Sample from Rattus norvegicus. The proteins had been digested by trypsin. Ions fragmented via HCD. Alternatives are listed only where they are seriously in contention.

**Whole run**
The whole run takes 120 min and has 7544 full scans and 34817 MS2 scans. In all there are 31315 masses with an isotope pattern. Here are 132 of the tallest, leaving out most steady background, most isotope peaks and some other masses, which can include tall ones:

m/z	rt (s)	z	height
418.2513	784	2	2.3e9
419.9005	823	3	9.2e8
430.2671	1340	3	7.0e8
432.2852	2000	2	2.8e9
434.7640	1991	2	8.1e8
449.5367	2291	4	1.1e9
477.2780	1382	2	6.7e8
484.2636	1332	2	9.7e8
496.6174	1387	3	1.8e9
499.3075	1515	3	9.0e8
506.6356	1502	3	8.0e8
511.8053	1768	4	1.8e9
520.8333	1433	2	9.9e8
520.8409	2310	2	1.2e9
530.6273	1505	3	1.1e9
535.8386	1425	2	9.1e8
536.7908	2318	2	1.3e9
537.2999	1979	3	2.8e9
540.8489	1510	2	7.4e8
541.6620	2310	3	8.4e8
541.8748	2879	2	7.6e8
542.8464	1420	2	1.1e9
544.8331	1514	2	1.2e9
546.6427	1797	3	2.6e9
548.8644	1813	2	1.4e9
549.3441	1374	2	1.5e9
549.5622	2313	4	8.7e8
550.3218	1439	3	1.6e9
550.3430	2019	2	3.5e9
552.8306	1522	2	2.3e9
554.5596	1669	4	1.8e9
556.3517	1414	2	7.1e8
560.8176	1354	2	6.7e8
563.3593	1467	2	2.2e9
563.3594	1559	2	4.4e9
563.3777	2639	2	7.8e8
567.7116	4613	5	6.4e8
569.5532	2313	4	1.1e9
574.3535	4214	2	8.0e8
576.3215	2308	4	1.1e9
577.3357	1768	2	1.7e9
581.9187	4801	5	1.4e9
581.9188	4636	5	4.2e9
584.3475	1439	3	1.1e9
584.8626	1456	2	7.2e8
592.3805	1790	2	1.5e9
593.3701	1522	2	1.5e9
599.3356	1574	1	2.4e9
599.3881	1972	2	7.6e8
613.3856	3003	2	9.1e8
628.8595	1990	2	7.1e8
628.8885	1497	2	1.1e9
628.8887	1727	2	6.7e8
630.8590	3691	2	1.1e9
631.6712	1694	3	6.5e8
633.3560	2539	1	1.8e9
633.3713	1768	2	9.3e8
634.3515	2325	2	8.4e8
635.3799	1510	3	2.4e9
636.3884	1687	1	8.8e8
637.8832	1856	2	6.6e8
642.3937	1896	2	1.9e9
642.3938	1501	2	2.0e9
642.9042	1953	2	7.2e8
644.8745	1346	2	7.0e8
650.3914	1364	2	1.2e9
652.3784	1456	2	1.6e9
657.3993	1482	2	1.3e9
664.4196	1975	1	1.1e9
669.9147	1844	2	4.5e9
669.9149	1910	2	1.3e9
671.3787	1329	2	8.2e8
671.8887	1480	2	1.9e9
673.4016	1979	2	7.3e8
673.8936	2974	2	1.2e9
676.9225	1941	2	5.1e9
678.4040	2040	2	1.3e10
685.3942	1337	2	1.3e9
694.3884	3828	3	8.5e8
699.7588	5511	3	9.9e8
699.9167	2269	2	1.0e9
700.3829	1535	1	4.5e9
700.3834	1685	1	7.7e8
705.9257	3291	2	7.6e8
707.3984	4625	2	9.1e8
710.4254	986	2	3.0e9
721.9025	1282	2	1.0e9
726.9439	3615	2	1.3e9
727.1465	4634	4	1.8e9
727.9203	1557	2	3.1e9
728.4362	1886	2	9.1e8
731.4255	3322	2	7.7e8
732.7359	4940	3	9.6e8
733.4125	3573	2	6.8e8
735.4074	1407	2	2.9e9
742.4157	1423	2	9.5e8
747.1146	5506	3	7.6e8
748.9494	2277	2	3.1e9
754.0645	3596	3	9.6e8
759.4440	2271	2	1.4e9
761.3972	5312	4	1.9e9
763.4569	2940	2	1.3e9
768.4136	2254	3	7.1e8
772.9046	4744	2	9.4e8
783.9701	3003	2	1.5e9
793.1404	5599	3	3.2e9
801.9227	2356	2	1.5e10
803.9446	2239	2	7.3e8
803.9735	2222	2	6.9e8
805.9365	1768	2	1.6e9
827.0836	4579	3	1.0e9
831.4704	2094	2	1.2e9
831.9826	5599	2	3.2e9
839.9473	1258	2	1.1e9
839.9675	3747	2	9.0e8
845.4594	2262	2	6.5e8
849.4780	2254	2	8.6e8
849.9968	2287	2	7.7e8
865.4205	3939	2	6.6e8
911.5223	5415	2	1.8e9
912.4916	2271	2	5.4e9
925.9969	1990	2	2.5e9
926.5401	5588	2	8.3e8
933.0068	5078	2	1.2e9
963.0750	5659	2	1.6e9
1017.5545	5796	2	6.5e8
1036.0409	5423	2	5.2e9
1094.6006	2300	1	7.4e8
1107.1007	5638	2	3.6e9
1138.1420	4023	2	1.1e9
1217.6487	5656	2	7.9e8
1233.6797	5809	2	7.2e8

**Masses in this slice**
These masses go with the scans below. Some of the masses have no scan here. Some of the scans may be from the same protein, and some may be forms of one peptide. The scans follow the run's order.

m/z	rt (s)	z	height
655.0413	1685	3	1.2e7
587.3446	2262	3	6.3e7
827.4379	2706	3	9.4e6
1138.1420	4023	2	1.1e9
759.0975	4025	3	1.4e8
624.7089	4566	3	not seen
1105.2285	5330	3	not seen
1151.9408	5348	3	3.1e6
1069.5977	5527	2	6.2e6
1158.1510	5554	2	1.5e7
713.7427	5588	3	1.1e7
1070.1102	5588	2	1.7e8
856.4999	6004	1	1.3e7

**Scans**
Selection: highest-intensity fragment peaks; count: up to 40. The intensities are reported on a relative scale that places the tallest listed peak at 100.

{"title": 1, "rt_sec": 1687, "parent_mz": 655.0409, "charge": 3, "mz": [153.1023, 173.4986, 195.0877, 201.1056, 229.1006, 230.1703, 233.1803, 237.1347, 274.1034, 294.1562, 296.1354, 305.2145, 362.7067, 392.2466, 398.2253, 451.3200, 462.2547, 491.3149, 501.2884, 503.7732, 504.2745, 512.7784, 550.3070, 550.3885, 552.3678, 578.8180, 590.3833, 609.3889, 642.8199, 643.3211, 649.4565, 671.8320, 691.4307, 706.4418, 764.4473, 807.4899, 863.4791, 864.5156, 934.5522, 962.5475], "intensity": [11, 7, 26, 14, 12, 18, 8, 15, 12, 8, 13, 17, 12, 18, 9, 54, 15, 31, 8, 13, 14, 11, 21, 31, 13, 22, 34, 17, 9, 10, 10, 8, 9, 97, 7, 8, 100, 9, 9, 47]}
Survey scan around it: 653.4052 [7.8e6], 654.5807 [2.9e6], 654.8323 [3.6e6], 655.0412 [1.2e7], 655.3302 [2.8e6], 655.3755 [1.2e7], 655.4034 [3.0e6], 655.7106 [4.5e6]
Sequences that fit: {"(+304.21)-SVVTGDVHGTPGTK(+304.21)": 0.99}
Explained peaks:
ion	m/z
b6+	863.4791
y4+	706.4418
y1+	451.3200
b7+	962.5475
b3+	590.3833
b2+	491.3149
int(HG)	195.0877
b9++	578.8180
b8++	550.3070
b1+	392.2466
y3+	609.3889
tag ion	305.2145
int(VH)	237.1347
y2+	552.3678
int(HGT)	296.1354
int(TGD)	274.1034
b4+	691.4307
y6+	864.5156
a7+	934.5522
int(VHG)	294.1562
y5+	807.4899
y7++	501.2884

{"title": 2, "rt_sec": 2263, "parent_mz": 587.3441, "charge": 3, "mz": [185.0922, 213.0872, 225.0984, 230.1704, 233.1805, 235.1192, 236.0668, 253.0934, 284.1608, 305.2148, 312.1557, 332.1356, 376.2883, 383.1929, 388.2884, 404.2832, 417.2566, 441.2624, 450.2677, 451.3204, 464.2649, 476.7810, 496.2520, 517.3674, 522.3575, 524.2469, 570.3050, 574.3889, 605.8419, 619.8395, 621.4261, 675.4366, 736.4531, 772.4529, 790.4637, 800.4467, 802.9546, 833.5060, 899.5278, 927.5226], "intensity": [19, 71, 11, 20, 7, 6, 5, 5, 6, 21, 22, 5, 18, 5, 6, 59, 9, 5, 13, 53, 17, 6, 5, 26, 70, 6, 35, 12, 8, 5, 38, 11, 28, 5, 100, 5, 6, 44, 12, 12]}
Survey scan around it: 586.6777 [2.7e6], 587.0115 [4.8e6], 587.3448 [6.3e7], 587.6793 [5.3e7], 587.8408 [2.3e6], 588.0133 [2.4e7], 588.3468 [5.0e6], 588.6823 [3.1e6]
Sequences that fit: {"(+304.21)-VLGTDHPDVAK(+304.21)": 0.99}
Explained peaks:
ion	m/z
b5+	790.4637
int(PD)	213.0872
y2+	522.3575
b1+	404.2832
y1+	451.3204
y5+	833.5060
y3+	621.4261
b8++	570.3050
y4+	736.4531
b2+	517.3674
int(PDV)	312.1557
tag ion	305.2148
int(PD-CO)	185.0922
a1+	376.2883
b6++	464.2649
b6+	927.5226
b3+	574.3889
a6+	899.5278
b4+	675.4366
int(DH-CO)	225.0984
y5++	417.2566
int(HP)	235.1192
y6-H2O++	476.7810
int(PDVA)	383.1929
b5-H2O+	772.4529
b9++	619.8395
int(DH)	253.0934

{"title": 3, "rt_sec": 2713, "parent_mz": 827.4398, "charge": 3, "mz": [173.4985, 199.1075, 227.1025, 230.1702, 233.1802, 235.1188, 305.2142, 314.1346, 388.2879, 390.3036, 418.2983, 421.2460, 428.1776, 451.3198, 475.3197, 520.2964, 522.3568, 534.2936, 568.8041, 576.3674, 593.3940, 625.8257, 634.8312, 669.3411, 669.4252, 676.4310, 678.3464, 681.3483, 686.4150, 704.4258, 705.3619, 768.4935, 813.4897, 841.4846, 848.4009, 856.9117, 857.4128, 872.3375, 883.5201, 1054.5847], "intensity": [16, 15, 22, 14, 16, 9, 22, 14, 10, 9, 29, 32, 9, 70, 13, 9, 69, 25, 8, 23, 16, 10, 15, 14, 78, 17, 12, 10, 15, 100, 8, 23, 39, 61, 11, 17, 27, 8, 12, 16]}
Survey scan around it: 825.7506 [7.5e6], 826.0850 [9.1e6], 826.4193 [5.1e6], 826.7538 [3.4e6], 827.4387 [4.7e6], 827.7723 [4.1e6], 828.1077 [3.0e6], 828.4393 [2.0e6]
Sequences that fit: {"(+304.21)-LGTQHPESNSAGNDVFAK(+304.21)": 0.99}
Explained peaks:
ion	m/z
b4+	704.4258
y3+	669.4252
y1+	451.3198
y2+	522.3568
b5+	841.4846
a5+	813.4897
b5++	421.2460
b1+	418.2983
b14++ isotope	857.4128
b7++	534.2936
b3+	576.3674
y4+	768.4935
int(PE)	227.1025
tag ion	305.2142
a4+	676.4310
b14++	856.9117
y7+	1054.5847
b9++	634.8312
int(PE-CO)	199.1075
b4-H2O+	686.4150
b10-H2O++	669.3411
int(PES)	314.1346
b2+	475.3197
b10++	678.3464
y5+	883.5201
b14-NH3++	848.4009
b9-H2O++	625.8257
int(PESN)	428.1776
int(HP)	235.1188
a1+	390.3036
b8-H2O++	568.8041

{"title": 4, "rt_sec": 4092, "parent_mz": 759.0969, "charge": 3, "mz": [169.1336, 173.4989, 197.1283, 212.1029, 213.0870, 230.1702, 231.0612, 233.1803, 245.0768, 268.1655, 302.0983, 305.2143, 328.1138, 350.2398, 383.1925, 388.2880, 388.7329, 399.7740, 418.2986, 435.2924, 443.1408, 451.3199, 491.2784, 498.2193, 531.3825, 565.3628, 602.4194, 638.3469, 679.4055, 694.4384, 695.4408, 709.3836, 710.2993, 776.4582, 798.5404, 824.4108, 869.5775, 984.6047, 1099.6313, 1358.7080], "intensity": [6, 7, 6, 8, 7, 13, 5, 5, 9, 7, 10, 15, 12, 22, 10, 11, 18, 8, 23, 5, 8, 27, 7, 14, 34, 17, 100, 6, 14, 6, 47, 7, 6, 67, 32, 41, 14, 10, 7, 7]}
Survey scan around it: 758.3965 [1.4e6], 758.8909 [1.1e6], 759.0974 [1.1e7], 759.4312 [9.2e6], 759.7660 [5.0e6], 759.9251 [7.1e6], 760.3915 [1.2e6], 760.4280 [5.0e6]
Sequences that fit: {"(+304.21)-LIAPVADDETAVPNNK(+304.21)": 0.99}
Explained peaks:
ion	m/z
b3+	602.4194
y4+	776.4582
b2+	531.3825
b5+	798.5404
y1+	451.3199
b1+	418.2986
y4++	388.7329
y2+	565.3628
tag ion	305.2143
y3+	679.4055
int(PVADD)	498.2193
b6+	869.5775
b7+	984.6047
int(PVAD)	383.1925
int(ADD)	302.0983
int(DE)	245.0768
int(PN)	212.1029
b8+	1099.6313
int(APV)	268.1655
int(PV-CO)	169.1336
int(PV)	197.1283
int(DD)	231.0612

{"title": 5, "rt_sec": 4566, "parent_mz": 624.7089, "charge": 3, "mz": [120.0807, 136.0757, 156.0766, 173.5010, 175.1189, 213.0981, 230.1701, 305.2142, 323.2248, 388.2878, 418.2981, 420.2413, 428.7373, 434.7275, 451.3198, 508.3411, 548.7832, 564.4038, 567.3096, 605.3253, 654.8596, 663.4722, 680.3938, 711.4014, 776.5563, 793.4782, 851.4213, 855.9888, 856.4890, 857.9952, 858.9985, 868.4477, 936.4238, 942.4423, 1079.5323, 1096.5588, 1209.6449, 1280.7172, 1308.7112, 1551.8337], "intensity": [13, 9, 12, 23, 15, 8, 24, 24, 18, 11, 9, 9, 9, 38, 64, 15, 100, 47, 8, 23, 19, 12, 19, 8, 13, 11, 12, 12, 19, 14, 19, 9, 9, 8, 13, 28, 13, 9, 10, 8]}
Sequences that fit: {"(+304.21)-YREDLDLVLK(+304.21)": 0.99}
Explained peaks:
ion	m/z
b6++	548.7832
y1+	451.3198
y2+	564.4038
b4++	434.7275
b6+	1096.5588
tag ion	305.2142
b7++	605.3253
b8++	654.8596
b6-NH3+	1079.5323
y4+	776.5563
b7+	1209.6449
y3+	663.4722
b4-NH3+	851.4213
b8+	1308.7112
imm. Y	136.0757
b4+	868.4477
a8+	1280.7172
b9++	711.4014

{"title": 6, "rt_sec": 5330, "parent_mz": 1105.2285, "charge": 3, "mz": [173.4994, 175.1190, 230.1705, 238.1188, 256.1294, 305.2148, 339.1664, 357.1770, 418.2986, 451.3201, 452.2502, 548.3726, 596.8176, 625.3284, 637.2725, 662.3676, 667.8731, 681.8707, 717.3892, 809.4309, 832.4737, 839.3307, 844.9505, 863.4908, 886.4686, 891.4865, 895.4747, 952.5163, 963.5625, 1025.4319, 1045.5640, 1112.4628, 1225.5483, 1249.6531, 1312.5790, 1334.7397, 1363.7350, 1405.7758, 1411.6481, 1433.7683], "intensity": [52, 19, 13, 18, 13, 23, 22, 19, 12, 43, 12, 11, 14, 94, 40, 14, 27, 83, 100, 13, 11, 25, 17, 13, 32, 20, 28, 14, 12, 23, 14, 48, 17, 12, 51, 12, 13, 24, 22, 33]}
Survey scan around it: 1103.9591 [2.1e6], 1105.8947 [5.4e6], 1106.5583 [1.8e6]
Sequences that fit: {"(+304.21)-REETAPGFGLAPSATLVSLSSVSDC(+57.02)NSTR": 0.99}
Explained peaks:
ion	m/z
b11++	717.3892
b9++	625.3284
b10++	681.8707
y12+	1312.5790
y10+	1112.4628
y5+	637.2725
b11+	1433.7683
b15-H2O++	886.4686
b15++	895.4747
y7+	839.3307
a11+	1405.7758
y9+	1025.4319
tag ion	305.2148
y13+	1411.6481
b5+	891.4865
y1+	175.1190
int(PSAT)	357.1770
int(APS-H2O)	238.1188
y11+	1225.5483
b14++	844.9505
b8++	596.8176
b7+	1045.5640
int(APS)	256.1294
b13++	809.4309
a5+	863.4908
b9+	1249.6531

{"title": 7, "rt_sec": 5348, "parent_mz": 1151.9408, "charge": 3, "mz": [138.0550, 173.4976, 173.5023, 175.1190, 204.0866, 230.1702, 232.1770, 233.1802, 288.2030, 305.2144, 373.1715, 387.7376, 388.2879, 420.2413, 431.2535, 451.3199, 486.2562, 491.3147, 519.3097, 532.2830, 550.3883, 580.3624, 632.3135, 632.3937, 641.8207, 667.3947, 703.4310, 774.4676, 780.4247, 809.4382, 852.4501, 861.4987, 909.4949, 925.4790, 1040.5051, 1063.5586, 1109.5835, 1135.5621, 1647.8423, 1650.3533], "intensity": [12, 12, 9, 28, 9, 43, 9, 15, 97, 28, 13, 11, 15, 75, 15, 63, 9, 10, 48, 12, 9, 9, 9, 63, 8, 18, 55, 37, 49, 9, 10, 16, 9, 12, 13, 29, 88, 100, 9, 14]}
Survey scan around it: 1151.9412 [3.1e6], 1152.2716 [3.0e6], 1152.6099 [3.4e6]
Sequences that fit: {"(+304.21)-DVLAASSDMSAATLLSSGK(+304.21)DEESEK(+304.21)": 0.99}
Explained peaks:
ion	m/z
b1+	420.2413
b3+	632.3937
y1+	451.3199
b4+	703.4310
b2+	519.3097
b5+	774.4676
b8+	1063.5586
tag ion	305.2144
y3+	667.3947
b6+	861.4987
y6+	1040.5051
y5+	925.4790
a2+	491.3147
y10++	852.4501
y2+	580.3624

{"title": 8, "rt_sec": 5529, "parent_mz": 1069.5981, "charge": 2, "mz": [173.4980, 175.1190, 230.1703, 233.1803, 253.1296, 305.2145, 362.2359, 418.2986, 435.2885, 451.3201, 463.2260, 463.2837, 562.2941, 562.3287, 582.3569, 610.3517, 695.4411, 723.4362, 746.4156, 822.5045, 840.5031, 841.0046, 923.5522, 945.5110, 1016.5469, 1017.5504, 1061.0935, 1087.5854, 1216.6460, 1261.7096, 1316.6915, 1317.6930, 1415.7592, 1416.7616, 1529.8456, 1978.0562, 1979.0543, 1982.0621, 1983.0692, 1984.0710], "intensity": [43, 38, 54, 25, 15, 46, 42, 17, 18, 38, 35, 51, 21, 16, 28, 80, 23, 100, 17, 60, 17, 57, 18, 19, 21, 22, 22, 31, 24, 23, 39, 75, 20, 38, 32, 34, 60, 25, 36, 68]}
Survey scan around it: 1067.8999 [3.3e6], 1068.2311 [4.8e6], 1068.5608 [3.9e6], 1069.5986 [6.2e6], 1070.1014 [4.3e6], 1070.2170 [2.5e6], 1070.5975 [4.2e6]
Sequences that fit: {"(+304.21)-GTFLVTQAAAQALVSSGGR": 0.99}
Explained peaks:
ion	m/z
b4+	723.4362
b3+	610.3517
b5+	822.5045
b2+	463.2837
tag ion	305.2145
b1+	362.2359
y14+	1316.6915
y1+	175.1190
y5+	463.2260
y12+	1087.5854
a3+	582.3569
a4+	695.4411
y11+ isotope	1017.5504
prec-NH3++	1061.0935
y11+	1016.5469
y6+	562.2941
y15+	1415.7592
y10+	945.5110
b6+	923.5522
a2+	435.2885
y8+	746.4156

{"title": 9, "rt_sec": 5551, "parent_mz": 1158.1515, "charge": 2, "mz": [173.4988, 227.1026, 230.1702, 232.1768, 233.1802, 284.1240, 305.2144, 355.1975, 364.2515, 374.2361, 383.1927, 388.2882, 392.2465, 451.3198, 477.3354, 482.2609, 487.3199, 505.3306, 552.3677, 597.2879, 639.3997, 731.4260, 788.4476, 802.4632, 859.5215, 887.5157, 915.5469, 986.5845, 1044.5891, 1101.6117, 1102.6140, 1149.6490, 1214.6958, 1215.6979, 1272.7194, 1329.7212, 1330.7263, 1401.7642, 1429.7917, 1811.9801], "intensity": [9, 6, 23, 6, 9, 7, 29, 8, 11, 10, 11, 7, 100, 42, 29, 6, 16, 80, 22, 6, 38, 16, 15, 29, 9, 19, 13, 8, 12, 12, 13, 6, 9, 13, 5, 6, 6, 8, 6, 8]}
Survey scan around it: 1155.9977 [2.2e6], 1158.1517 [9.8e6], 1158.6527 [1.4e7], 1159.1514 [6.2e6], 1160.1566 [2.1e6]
Sequences that fit: {"(+304.21)-SLPEGVVDGIEIYSTK(+304.21)": 0.99}
Explained peaks:
ion	m/z
b1+	392.2465
b2+	505.3306
y1+	451.3198
y3+	639.3997
y4+	802.4632
a2+	477.3354
tag ion	305.2144
y2+	552.3677
b6+	887.5157
b4+	731.4260
b2-H2O+	487.3199
b5+	788.4476
y8+ isotope	1215.6979
b8+ isotope	1102.6140
y5+	915.5469
b8+	1101.6117
y6+	1044.5891
int(PEGV)	383.1927
a1+	364.2515
y8+	1214.6958
a6+	859.5215
b7+	986.5845
int(PEG)	284.1240
y9+ isotope	1330.7263
int(PE)	227.1026
prec-NH3++	1149.6490
y9+	1329.7212
int(PEGVV)	482.2609
int(PEGVVD)	597.2879

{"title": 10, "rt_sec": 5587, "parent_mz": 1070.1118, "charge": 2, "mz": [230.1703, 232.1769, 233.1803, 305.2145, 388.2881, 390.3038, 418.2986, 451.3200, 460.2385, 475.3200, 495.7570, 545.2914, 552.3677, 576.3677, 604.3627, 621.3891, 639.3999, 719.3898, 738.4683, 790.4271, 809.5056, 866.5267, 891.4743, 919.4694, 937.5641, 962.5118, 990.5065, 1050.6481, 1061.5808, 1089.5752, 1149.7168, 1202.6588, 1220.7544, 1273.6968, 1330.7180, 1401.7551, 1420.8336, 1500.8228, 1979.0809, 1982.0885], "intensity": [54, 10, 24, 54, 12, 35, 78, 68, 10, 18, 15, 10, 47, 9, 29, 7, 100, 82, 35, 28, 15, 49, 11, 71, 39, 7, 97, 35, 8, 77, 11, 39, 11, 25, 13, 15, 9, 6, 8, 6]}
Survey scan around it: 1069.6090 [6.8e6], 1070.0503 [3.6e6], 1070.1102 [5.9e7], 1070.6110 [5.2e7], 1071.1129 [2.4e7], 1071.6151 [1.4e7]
Sequences that fit: {"(+304.21)-LGEDAEAVLAGAVSTK(+304.21)": 0.99}
Explained peaks:
ion	m/z
y3+	639.3999
b7+	990.5065
b4+	719.3898
b1+	418.2986
b8+	1089.5752
b6+	919.4694
y1+	451.3200
tag ion	305.2145
y6+	866.5267
y2+	552.3677
y7+	937.5641
b9+	1202.6588
y4+	738.4683
a1+	390.3038
y8+	1050.6481
b3+	604.3627
b5+	790.4271
b10+	1273.6968
b2+	475.3200
y5+	809.5056
b12+	1401.7551
b11+	1330.7180
a6+	891.4743
y9+	1149.7168
y10+	1220.7544
a3+	576.3677
y12+	1420.8336
a8+	1061.5808
a7+	962.5118
y3-H2O+	621.3891
b13+	1500.8228

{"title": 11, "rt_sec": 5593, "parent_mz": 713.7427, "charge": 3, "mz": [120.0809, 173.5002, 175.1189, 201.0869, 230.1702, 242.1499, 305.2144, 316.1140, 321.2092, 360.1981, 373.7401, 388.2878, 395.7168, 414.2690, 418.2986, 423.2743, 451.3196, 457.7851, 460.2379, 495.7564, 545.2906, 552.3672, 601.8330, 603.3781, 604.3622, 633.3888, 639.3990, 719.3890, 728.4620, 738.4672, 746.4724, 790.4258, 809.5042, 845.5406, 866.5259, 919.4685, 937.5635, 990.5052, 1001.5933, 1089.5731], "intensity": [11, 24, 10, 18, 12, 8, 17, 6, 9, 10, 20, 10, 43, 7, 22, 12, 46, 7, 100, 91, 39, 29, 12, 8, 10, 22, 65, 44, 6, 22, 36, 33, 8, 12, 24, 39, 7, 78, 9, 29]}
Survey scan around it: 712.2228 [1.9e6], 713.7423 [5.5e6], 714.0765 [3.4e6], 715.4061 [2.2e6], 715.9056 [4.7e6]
The same neutral mass as scan 10, in a different charge state and at about the same time. Shared peaks include that scan's b8+, y1+, y2+, y3+, y4+, y5+, y6+ and y7+.
Sequences that fit: {"(+304.21)-LGEDAEAVLAGAVSTK(+304.21)": 0.99}
Explained peaks:
ion	m/z
b7+	990.5052
y3+	639.3990
y1+	451.3196
b4+	719.3890
b6+	919.4685
b5+	790.4258
b8+	1089.5731
y2+	552.3672
y6+	866.5259
y4+	738.4672
b1+	418.2986
int(AE)	201.0869
tag ion	305.2144
b3+	604.3622
y5+	809.5042
int(LAG)	242.1499
y7+	937.5635
int(EDA)	316.1140

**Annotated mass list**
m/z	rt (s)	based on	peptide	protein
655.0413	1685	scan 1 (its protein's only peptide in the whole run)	(+304.21)-SVVTGDVHGTPGTK(+304.21)	Herc2 (rests on one peptide)
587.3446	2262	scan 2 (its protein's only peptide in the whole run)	(+304.21)-VLGTDHPDVAK(+304.21)	Klc4 (rests on one peptide)
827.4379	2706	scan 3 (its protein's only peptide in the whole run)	(+304.21)-LGTQHPESNSAGNDVFAK(+304.21)	Clic6 (rests on one peptide)
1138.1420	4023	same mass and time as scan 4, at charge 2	(+304.21)-LIAPVADDETAVPNNK(+304.21)	Ldhb
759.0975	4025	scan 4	(+304.21)-LIAPVADDETAVPNNK(+304.21)	Ldhb
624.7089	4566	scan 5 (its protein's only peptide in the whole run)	(+304.21)-YREDLDLVLK(+304.21)	Abcc1 (rests on one peptide)
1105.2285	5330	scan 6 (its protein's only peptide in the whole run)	(+304.21)-REETAPGFGLAPSATLVSLSSVSDC(+57.02)NSTR	Map3k10 (rests on one peptide)
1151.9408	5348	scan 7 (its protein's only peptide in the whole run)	(+304.21)-DVLAASSDMSAATLLSSGK(+304.21)DEESEK(+304.21)	Heatr5b (rests on one peptide)
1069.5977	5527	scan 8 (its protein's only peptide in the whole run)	(+304.21)-GTFLVTQAAAQALVSSGGR	Hsd17b8 (rests on one peptide)
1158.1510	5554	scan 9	(+304.21)-SLPEGVVDGIEIYSTK(+304.21)	Itih3
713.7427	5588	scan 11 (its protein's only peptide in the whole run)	(+304.21)-LGEDAEAVLAGAVSTK(+304.21)	Slc25a42 (rests on one peptide)
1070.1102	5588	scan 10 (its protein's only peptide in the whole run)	(+304.21)-LGEDAEAVLAGAVSTK(+304.21)	Slc25a42 (rests on one peptide)
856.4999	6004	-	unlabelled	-